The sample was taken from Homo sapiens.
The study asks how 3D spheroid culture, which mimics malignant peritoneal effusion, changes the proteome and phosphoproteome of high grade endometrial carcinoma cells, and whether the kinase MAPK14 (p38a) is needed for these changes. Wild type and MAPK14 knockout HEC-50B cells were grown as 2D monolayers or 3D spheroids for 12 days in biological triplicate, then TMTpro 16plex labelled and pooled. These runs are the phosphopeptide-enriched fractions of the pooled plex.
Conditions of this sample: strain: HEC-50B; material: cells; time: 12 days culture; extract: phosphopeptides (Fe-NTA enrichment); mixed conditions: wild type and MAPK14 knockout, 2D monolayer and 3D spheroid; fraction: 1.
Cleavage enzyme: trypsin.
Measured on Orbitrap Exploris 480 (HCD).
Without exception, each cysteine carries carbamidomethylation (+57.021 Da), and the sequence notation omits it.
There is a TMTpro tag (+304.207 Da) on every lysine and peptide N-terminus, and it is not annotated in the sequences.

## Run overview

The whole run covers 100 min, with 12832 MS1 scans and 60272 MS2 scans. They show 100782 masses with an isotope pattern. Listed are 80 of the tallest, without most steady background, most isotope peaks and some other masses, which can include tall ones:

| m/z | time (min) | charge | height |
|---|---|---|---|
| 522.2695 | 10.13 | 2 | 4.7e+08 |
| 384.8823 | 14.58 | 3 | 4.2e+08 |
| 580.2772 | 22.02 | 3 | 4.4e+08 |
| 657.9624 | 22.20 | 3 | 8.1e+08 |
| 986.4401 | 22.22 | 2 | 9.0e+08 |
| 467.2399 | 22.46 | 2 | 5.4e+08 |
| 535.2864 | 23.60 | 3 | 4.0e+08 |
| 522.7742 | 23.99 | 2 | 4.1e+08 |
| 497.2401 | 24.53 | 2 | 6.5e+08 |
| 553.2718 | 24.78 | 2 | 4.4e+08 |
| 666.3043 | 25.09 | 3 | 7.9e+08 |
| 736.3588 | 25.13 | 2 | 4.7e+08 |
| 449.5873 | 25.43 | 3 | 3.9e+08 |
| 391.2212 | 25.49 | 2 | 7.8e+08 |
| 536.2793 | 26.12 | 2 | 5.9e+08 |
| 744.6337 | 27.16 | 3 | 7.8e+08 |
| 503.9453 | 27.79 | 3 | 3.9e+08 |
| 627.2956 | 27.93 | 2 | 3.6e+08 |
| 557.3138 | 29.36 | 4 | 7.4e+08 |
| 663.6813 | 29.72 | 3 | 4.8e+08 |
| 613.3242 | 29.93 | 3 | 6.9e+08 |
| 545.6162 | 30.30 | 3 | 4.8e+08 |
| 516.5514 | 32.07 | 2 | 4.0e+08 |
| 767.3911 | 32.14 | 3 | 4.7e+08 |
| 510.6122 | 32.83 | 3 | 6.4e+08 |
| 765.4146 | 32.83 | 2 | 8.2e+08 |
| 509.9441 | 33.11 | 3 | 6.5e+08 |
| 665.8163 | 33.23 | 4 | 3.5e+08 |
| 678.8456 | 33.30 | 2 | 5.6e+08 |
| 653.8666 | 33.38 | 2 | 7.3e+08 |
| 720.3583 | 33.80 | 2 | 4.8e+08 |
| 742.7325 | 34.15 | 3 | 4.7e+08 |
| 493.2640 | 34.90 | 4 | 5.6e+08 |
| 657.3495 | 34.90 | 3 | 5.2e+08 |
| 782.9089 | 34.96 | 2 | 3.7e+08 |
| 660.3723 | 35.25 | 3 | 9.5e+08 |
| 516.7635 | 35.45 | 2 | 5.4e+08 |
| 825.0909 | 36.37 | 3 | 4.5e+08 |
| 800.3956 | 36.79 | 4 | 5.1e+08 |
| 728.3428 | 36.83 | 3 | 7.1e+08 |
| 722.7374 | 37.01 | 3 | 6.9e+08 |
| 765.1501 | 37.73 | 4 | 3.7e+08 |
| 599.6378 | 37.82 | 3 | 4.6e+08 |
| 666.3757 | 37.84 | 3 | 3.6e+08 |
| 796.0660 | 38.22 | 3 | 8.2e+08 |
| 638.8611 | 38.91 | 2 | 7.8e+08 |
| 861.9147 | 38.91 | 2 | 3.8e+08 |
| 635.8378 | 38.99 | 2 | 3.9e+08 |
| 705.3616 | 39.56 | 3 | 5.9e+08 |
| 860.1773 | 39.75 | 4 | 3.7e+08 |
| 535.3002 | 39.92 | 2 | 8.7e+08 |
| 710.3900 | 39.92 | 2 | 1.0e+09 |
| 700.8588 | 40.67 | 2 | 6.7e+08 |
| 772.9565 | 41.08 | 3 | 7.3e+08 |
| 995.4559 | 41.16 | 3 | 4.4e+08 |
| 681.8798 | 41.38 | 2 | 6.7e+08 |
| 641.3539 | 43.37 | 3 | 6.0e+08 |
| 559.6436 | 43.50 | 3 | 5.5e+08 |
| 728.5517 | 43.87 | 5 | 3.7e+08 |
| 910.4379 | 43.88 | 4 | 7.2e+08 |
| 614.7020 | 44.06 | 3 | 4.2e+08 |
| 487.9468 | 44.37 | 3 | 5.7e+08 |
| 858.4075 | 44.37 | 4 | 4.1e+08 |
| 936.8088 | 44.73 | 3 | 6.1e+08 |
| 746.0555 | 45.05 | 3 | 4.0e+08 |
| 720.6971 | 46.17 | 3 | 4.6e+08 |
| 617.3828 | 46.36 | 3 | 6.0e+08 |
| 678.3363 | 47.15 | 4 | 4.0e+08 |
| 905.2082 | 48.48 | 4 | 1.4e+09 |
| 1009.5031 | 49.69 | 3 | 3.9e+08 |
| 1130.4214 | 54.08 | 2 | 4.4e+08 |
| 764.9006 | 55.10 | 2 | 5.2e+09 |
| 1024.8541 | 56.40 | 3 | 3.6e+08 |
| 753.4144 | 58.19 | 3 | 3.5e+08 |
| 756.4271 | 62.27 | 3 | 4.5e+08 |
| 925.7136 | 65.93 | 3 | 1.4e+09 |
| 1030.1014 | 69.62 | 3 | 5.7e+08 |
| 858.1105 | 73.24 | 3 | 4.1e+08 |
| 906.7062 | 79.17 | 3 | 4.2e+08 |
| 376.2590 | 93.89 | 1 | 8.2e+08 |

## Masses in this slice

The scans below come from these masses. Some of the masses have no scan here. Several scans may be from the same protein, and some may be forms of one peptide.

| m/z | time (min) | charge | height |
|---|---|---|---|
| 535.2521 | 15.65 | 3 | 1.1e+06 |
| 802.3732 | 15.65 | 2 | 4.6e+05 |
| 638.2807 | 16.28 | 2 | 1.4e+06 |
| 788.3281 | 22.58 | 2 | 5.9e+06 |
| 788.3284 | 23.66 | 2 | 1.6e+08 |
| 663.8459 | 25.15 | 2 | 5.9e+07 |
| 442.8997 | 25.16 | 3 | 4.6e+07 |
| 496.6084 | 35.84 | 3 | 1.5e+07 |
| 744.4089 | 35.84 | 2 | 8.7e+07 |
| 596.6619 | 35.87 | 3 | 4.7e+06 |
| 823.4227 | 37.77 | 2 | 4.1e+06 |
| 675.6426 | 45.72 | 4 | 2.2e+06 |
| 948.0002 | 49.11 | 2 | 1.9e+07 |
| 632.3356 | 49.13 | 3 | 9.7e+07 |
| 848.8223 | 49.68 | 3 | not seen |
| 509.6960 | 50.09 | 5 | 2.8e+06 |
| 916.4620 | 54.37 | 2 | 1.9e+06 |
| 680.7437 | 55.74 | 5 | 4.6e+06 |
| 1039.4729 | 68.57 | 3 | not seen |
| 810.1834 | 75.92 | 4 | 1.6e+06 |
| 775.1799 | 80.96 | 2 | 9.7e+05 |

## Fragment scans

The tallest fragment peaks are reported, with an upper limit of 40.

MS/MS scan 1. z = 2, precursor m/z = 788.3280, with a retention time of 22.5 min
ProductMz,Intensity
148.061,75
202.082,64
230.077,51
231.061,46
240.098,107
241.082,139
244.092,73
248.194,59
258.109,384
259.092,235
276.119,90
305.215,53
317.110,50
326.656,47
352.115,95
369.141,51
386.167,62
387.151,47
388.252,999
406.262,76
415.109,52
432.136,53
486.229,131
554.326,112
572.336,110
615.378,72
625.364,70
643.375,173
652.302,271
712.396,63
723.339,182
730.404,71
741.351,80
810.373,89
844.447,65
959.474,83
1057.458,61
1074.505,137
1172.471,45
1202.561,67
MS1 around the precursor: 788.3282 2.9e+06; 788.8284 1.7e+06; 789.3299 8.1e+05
Leading candidate: T(+79.97)PSASNDDQQE
Conf.: firm, 99%
Source protein: Small glutamine-rich tetratricopeptide repeat-containing protein alpha (SGTA, O43765)
Fragment annotation: 258.109 y2-H2O, 652.302 b3-H2O, 259.092 y2-NH3, 723.339 b4-H2O, 643.375 b4-H3PO4, 1074.505 b8-H3PO4, 486.229 b1, 572.336 b3-H3PO4, 276.119 y2, 810.373 b5-H2O, 959.474 b7-H3PO4, 741.351 b4, 148.061 y1, 244.092 int. DQ, 730.404 b5-H3PO4, 1202.561 b9-H3PO4, 844.447 b6-H3PO4, 202.082 int. SN, 386.167 y3-H2O, 1057.458 b7, 432.136 int. SNDD, 305.215 intact tag, 230.077 int. ND, 317.110 int. SND, 387.151 y3-NH3, 231.061 int. DD, 1172.471 b8

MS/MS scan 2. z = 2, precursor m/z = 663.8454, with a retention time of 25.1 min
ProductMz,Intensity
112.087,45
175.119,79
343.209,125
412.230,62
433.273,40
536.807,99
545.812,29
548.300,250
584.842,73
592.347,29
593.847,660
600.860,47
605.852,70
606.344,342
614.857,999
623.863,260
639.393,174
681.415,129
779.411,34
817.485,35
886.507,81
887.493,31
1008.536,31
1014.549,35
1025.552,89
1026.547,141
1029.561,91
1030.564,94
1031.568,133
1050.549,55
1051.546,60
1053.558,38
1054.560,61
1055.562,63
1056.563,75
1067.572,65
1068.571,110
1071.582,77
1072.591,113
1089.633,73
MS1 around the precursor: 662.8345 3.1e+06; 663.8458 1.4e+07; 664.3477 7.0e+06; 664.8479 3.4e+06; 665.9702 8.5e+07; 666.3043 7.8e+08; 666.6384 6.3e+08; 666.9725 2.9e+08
Leading candidate: QDLRS(+79.97)PAR
Conf.: firm, 99%
Source protein: Small glutamine-rich tetratricopeptide repeat-containing protein alpha (SGTA, O43765)
Fragment annotation: 614.857 precursor-H3PO4++, 548.300 b2, 681.415 y6-H3PO4, 343.209 y3, 886.507 b5-H3PO4, 175.119 y1, 412.230 y4-H3PO4, 112.087 immonium R-NH3, 433.273 b1, 817.485 b4

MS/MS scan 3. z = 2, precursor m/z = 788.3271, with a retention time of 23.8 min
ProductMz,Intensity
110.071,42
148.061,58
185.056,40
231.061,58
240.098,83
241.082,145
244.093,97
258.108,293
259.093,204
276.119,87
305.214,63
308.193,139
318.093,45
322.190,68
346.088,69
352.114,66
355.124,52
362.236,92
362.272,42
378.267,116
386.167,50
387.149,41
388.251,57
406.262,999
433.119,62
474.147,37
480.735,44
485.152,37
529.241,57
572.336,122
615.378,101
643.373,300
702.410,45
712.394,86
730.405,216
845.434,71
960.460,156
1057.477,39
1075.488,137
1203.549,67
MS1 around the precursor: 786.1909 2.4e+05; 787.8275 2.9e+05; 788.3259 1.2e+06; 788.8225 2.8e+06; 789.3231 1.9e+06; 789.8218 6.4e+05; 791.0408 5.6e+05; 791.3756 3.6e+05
Leading candidate: TPS(+79.97)ASNDDQQE
Conf.: good, 95%
Source protein: Small glutamine-rich tetratricopeptide repeat-containing protein alpha (SGTA, O43765)
Fragment annotation: 406.262 b1, 643.373 b4-H3PO4, 258.108 y2-H2O, 730.405 b5-H3PO4, 259.093 y2-NH3, 572.336 b3-H3PO4, 378.267 a1, 244.093 int. DQ, 276.119 y2, 305.214 intact tag, 231.061 int. DD, 148.061 y1, 386.167 y3-H2O, 387.149 y3-NH3

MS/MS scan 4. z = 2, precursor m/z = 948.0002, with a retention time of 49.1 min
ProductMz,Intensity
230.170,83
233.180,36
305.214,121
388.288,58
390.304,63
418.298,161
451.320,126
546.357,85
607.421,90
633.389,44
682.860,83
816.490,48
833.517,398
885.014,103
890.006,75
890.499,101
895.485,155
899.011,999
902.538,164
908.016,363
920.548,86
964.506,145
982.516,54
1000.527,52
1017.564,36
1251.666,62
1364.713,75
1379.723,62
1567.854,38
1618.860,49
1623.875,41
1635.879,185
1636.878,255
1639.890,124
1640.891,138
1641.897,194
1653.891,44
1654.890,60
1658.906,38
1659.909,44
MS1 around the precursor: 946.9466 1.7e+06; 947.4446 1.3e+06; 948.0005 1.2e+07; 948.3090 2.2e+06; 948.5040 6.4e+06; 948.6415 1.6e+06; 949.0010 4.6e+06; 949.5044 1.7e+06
Leading candidate: LQSFDS(+79.97)PERK
Conf.: firm, 99%
Source protein: RNA-binding protein 6 (RBM6, P78332)
Fragment annotation: 899.011 precursor-H3PO4++, 833.517 y4, 902.538 y5-H3PO4, 418.298 b1, 895.485 b5, 964.506 b6-H3PO4, 451.320 y1, 305.214 intact tag, 607.421 y2, 546.357 b2, 390.304 a1, 1379.723 y9-H3PO4, 1251.666 y8-H3PO4, 816.490 y4-NH3, 633.389 b3, 1017.564 y6-H3PO4

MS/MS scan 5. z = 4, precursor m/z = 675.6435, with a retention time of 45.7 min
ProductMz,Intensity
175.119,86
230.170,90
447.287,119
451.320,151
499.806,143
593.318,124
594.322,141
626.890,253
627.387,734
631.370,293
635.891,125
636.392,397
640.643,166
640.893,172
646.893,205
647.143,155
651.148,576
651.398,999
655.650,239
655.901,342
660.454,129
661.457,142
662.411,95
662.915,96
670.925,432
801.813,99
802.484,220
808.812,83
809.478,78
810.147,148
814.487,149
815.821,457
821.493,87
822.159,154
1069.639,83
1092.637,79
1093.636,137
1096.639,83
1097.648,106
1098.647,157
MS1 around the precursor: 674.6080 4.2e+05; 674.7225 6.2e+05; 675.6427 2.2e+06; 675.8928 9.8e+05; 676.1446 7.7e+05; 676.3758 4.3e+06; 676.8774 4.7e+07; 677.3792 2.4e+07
Leading candidate: AAPAQVRPPS(+79.97)PGNIRPVKR
Conf.: tentative, 60%
Source protein: Ensconsin (MAP7, Q14244), if the peptide is right
Fragment annotation: 651.398 precursor-H3PO4++++ isotope, 651.148 precursor-H3PO4++++, 670.925 y9++, 631.370 b10-H3PO4++, 802.484 y12-H3PO4++, 499.806 b7++, 447.287 b2, 662.915 y9-NH3++ isotope, 662.411 y9-NH3++, 175.119 y1

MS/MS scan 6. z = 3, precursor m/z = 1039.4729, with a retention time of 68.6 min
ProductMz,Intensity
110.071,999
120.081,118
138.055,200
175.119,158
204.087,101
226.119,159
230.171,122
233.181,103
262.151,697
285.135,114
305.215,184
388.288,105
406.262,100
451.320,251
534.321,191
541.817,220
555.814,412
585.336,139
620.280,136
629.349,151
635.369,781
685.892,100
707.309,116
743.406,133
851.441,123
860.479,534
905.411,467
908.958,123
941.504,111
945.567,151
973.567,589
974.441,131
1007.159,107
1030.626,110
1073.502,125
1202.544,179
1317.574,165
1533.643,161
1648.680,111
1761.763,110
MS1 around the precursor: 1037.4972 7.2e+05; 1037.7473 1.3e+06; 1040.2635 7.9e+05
Leading candidate: TQTPQLHFLDTDDEVS(+79.97)PTSWGDSR
Conf.: firm, 99%
Source protein: Telomerase-binding protein EST1A (SMG6, Q86US8)
Fragment annotation: 110.071 immonium H, 635.369 b3, 262.151 y2, 973.567 b6, 860.479 b5, 905.411 y8, 555.814 b7++, 534.321 b2, 305.215 intact tag, 1202.544 y11-H3PO4, 1317.574 y12-H3PO4, 1533.643 y14-H3PO4, 226.119 int. PQ, 175.119 y1, 945.567 a6, 629.349 b8++, 620.280 y5, 743.406 b10++, 974.441 y9-H3PO4, 1073.502 y10-H3PO4, 908.958 b13++, 851.441 b12++, 120.081 immonium F, 707.309 y6, 285.135 int. HF, 1648.680 y15-H3PO4, 1761.763 y16-H3PO4, 406.262 b1, 685.892 b9++

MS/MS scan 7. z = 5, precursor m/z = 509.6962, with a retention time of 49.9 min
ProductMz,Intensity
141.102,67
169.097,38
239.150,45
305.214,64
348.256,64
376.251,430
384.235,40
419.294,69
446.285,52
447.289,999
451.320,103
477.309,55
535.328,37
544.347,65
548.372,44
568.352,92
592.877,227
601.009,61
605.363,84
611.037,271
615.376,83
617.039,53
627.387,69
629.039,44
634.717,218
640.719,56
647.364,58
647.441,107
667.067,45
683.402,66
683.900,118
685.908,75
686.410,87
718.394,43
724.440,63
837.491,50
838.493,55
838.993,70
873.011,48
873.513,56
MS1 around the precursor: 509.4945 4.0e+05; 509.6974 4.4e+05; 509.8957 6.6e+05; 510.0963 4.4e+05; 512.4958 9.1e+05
Leading candidate: AAPAQVRPPS(+79.97)PGNIRPVK picked at isotope +1
Conf.: firm, 99%
Source protein: Ensconsin (MAP7, Q14244)
Fragment annotation: 447.289 b2, 376.251 b1, 592.877 y8++, 647.441 y3, 451.320 y1, 615.376 b4, 627.387 y9-H3PO4++, 419.294 a2, 141.102 int. AP-CO, 305.214 intact tag, 348.256 a1, 724.440 y11-H3PO4++, 601.009 y13+++, 384.235 int. QVR, 169.097 int. AP

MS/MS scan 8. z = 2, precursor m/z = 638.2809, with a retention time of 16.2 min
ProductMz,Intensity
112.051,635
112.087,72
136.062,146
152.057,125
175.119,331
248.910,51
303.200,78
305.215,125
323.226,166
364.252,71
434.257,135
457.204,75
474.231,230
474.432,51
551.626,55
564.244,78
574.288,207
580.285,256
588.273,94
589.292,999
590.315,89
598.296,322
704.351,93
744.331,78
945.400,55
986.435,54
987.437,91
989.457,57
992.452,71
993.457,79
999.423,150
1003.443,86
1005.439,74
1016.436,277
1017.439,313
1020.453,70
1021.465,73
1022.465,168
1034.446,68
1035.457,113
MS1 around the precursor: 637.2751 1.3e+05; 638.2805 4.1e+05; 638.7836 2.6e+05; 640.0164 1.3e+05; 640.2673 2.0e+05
Leading candidate: ESS(+79.97)NPSDR
Conf.: fair, 65%
Could also be: ES(+79.97)SNPSDR [speculative, 30%]
The doubt is over which residue is modified.
Source protein: RNA-binding motif protein, X-linked 2 (RBMX2, Q9Y388)
Fragment annotation under the best match: 589.292 precursor-H3PO4++, 175.119 y1, 474.231 y4, 434.257 b1, 305.215 intact tag, 588.273 y5, 704.351 b4-H3PO4, 590.315 b3-H3PO4, 744.331 y7-H3PO4, 457.204 y4-NH3, 112.087 immonium R-NH3

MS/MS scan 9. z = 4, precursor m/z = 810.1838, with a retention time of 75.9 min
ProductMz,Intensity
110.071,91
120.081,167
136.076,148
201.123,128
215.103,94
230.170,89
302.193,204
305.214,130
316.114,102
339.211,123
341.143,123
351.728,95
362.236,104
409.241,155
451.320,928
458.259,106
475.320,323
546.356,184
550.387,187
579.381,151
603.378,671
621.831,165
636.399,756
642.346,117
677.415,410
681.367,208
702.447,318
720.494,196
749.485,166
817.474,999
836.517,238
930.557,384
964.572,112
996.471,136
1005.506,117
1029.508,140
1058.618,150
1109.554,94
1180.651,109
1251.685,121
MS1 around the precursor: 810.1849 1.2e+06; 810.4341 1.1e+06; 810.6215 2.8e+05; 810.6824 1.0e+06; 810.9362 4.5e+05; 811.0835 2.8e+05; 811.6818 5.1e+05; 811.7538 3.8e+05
Leading candidate: GLQVDLQSDGAAAEDIVASEQSLGQK
Conf.: firm, 99%
Source protein: DNA replication licensing factor MCM4 (MCM4, P33991)
Fragment annotation: 817.474 b5, 451.320 y1, 636.399 y3, 603.378 b3, 930.557 b6, 475.320 b2, 702.447 b4, 836.517 y5, 749.485 y4, 579.381 y2, 1058.618 b7, 305.214 intact tag, 201.123 int. SL, 1251.685 y9, 964.572 y6, 1180.651 y8, 362.236 b1, 316.114 int. AED, 215.103 int. VD

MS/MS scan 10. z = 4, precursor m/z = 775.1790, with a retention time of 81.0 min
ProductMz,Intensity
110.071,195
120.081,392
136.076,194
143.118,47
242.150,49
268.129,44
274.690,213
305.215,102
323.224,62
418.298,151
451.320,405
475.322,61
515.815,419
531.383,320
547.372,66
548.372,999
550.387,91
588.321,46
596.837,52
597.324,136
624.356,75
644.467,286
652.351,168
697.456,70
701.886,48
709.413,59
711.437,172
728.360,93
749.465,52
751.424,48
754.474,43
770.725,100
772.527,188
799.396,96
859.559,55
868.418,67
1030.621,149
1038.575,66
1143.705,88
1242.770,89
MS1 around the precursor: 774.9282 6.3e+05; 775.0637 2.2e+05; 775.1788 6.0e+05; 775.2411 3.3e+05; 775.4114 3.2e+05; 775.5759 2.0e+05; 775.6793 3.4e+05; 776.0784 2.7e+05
Leading candidate: LIIQSNGLVTTT(+79.97)PTSSQFLYPK picked at isotope +1
Conf.: tentative, 40%
Could also be: LIIQSNGLVTTTPTSS(+79.97)QFLYPK picked at isotope +1 [speculative, 15%]; LIIQSNGLVTTTPTS(+79.97)SQFLYPK picked at isotope +1 [speculative, 15%]; LIIQSNGLVTT(+79.97)TPTSSQFLYPK picked at isotope +1 [speculative, 10%]
The doubt is over which residue is modified.
Source protein: Transcription factor JunD (JUND, P17535), if the peptide is right
Fragment annotation under the best match: 548.372 y2, 451.320 y1, 120.081 immonium F, 531.383 b2, 644.467 b3, 274.690 y2++, 136.076 immonium Y, 772.527 b4, 711.437 y3, 418.298 b1, 1030.621 b7, 305.215 intact tag, 1242.770 b9, 1143.705 b8, 859.559 b5, 242.150 int. IQ

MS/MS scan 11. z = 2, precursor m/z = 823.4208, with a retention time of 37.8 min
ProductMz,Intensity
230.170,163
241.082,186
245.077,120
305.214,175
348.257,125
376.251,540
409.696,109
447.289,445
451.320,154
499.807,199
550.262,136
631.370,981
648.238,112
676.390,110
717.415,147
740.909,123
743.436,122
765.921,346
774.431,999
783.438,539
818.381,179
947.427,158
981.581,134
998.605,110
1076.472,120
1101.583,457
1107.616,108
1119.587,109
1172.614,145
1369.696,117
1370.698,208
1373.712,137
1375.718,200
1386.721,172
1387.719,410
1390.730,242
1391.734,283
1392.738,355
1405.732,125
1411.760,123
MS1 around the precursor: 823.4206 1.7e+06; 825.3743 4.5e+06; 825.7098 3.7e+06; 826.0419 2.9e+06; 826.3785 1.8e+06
Leading candidate: AAPAQVRPPS(+79.97)PGN
Conf.: fair, 75%
Source protein: Ensconsin (MAP7, Q14244), if the peptide is right
Fragment annotation: 774.431 precursor-H3PO4++, 631.370 b10-H3PO4++, 376.251 b1, 1101.583 y11-H3PO4, 447.289 b2, 499.807 b7++, 305.214 intact tag, 1172.614 y12-H3PO4, 550.262 y6-H3PO4, 981.581 b7-NH3, 348.257 a1, 743.436 b5, 648.238 y6, 998.605 b7

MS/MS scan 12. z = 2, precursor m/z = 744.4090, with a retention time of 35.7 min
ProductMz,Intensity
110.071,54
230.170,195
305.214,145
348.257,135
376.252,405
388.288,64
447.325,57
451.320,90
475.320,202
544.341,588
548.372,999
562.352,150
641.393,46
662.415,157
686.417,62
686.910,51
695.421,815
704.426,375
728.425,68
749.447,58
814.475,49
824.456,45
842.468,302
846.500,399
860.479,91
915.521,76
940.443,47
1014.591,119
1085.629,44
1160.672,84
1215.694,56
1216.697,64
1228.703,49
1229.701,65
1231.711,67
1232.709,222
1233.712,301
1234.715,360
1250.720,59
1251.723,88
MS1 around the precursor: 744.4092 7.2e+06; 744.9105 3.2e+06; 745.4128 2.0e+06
Leading candidate: AVS(+79.97)PSNPK
Conf.: firm, 99%
Source protein: Ensconsin (MAP7, Q14244)
Fragment annotation: 548.372 y2, 695.421 precursor-H3PO4++, 544.341 b3-H3PO4, 376.252 b1, 846.500 y5, 842.468 b6-H3PO4, 475.320 b2, 662.415 y3, 305.214 intact tag, 348.257 a1, 1014.591 y7-H3PO4, 451.320 y1, 915.521 y6-H3PO4, 728.425 b5-H3PO4, 749.447 y4, 447.325 a2, 940.443 b6, 641.393 b4-H3PO4

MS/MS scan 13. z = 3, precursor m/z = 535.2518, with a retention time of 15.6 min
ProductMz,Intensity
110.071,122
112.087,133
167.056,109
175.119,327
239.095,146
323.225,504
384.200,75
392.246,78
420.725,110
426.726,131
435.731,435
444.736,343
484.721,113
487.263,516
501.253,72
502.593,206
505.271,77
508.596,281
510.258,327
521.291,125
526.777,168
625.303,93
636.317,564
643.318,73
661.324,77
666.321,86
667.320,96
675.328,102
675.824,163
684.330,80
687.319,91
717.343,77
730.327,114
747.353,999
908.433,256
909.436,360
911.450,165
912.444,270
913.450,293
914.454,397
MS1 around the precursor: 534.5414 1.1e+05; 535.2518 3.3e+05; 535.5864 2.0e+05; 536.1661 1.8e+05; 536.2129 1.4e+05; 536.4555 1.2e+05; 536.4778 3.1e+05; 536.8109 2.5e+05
Leading candidate: SEDARSS(+79.97)PSQR
Conf.: good, 85%
Could also be: SEDARS(+79.97)SPSQR [speculative, 15%]
The doubt is over which residue is modified.
Source protein: DNA replication licensing factor MCM4 (MCM4, P33991)
Fragment annotation under the best match: 636.317 b3, 487.263 y4, 435.731 y8-H3PO4++, 510.258 b7-H3PO4++, 175.119 y1, 502.593 precursor-H3PO4+++, 112.087 immonium R-NH3, 521.291 b2, 484.721 y8++, 392.246 b1, 643.318 y6-H3PO4

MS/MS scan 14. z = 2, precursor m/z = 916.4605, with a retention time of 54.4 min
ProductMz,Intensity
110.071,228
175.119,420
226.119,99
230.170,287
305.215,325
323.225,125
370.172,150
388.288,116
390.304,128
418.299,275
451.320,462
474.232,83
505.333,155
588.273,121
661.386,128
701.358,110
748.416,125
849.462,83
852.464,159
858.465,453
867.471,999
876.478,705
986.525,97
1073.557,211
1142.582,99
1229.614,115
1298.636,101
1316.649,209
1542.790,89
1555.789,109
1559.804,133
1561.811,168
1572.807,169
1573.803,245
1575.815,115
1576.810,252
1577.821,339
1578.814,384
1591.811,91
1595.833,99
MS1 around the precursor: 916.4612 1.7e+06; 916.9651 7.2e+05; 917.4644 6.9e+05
Leading candidate: LSSS(+79.97)SATLLNSPDR
Conf.: fair, 80%
Could also be: LSS(+79.97)SSATLLNSPDR [speculative, 10%]; LSSSS(+79.97)ATLLNSPDR [speculative, 5%]
The doubt is over which residue is modified.
Source protein: Ensconsin (MAP7, Q14244)
Fragment annotation under the best match: 867.471 precursor-H3PO4++, 175.119 y1, 305.215 intact tag, 418.299 b1, 1073.557 y10, 1316.649 y13-H3PO4, 505.333 b2, 370.172 y3-NH3, 661.386 b4-H3PO4, 390.304 a1, 748.416 b5-H3PO4, 588.273 y5, 1229.614 y12-H3PO4, 701.358 y6, 1142.582 y11-H3PO4, 986.525 y9, 1542.790 b12, 474.232 y4

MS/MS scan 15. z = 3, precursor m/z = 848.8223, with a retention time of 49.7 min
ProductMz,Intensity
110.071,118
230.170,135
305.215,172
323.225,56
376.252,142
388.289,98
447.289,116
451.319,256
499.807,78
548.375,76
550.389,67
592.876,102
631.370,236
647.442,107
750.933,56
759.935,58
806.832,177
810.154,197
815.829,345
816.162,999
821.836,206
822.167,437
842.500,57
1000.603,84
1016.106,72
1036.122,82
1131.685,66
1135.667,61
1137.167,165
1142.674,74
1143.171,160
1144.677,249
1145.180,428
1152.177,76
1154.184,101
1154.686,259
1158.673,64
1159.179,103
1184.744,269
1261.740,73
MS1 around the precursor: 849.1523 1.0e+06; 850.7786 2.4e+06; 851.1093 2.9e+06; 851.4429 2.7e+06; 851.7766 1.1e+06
Leading candidate: AAPAQVRPPS(+79.97)PGNIRPVK picked at isotope +1
Conf.: good, 90%
Source protein: Ensconsin (MAP7, Q14244)
Fragment annotation: 816.162 precursor-H3PO4+++ isotope, 815.829 precursor-H3PO4+++, 1184.744 y8, 451.319 y1, 631.370 b10-H3PO4++, 305.215 intact tag, 376.252 b1, 447.289 b2, 647.442 y3, 592.876 y8++, 499.807 b7++, 1261.740 b10-H3PO4, 550.389 y2, 842.500 b6

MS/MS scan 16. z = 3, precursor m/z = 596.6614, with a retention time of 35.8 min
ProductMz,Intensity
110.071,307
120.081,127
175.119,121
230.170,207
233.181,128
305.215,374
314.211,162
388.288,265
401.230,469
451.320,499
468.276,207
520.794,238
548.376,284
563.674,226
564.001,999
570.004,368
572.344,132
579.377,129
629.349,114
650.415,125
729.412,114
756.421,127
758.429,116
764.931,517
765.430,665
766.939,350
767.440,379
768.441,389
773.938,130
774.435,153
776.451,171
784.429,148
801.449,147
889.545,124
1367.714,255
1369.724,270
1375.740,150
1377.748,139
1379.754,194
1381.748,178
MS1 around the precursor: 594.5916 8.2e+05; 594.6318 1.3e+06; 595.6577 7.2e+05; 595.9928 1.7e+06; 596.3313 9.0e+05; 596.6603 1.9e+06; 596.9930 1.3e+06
Leading candidate: QRPDLGS(+79.97)AQK
Conf.: firm, 99%
Source protein: DNA replication licensing factor MCM4 (MCM4, P33991)
Fragment annotation: 564.001 precursor-H3PO4+++, 451.320 y1, 401.230 b4++, 305.215 intact tag, 520.794 b7-H3PO4++, 776.451 y5-H3PO4, 784.429 b4-NH3, 801.449 b4, 572.344 b2-NH3, 579.377 y2, 650.415 y3, 889.545 y6-H3PO4

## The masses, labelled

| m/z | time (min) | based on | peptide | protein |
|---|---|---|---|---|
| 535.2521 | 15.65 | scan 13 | SEDARSS(+79.97)PSQR (site uncertain) | MCM4 |
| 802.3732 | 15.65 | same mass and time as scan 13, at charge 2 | SEDARSS(+79.97)PSQR (site uncertain) | MCM4 |
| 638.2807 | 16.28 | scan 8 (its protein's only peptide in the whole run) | ESS(+79.97)NPSDR (site uncertain) | RBMX2 (rests on one peptide) |
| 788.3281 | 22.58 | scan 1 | T(+79.97)PSASNDDQQE | SGTA |
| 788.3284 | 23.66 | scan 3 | TPS(+79.97)ASNDDQQE | SGTA |
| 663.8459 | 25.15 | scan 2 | QDLRS(+79.97)PAR | SGTA |
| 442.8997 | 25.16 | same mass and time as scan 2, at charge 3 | QDLRS(+79.97)PAR | SGTA |
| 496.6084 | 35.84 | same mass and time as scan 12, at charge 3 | AVS(+79.97)PSNPK | MAP7 |
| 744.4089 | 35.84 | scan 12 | AVS(+79.97)PSNPK | MAP7 |
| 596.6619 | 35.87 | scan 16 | QRPDLGS(+79.97)AQK | MCM4 |
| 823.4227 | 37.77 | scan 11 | AAPAQVRPPS(+79.97)PGN (uncertain) | MAP7, if the peptide is right |
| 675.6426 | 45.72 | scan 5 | AAPAQVRPPS(+79.97)PGNIRPVKR (uncertain) | MAP7, if the peptide is right |
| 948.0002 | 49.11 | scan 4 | LQSFDS(+79.97)PERK | RBM6 |
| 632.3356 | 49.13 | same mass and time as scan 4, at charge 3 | LQSFDS(+79.97)PERK | RBM6 |
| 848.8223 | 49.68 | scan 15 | AAPAQVRPPS(+79.97)PGNIRPVK picked at isotope +1 | MAP7 |
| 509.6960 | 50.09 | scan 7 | AAPAQVRPPS(+79.97)PGNIRPVK picked at isotope +1 | MAP7 |
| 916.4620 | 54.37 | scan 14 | LSSS(+79.97)SATLLNSPDR (site uncertain) | MAP7 |
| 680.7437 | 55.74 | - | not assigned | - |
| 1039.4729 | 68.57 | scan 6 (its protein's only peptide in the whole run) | TQTPQLHFLDTDDEVS(+79.97)PTSWGDSR | SMG6 (rests on one peptide) |
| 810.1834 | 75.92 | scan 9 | GLQVDLQSDGAAAEDIVASEQSLGQK | MCM4 |
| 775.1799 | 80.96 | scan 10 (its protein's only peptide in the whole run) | LIIQSNGLVTTT(+79.97)PTSSQFLYPK picked at isotope +1 (only a guess) | JUND, if the peptide is right (rests on one peptide) |

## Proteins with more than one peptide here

- Scans 1, 2 and 3: 2 peptides of Small glutamine-rich tetratricopeptide repeat-containing protein alpha (SGTA, O43765). These scans cover residues 73-80 and 303-313 of its 313 residues.
- Scans 7, 12, 14 and 15: 3 peptides of Ensconsin (MAP7, Q14244). These scans cover residues 199-212, 313-320 and 356-373 of its 749 residues. Scans 5 and 11 may belong here too.
- Scans 9, 13 and 16: 3 peptides of DNA replication licensing factor MCM4 (MCM4, P33991). These scans cover residues 26-36 and 114-149 of its 863 residues.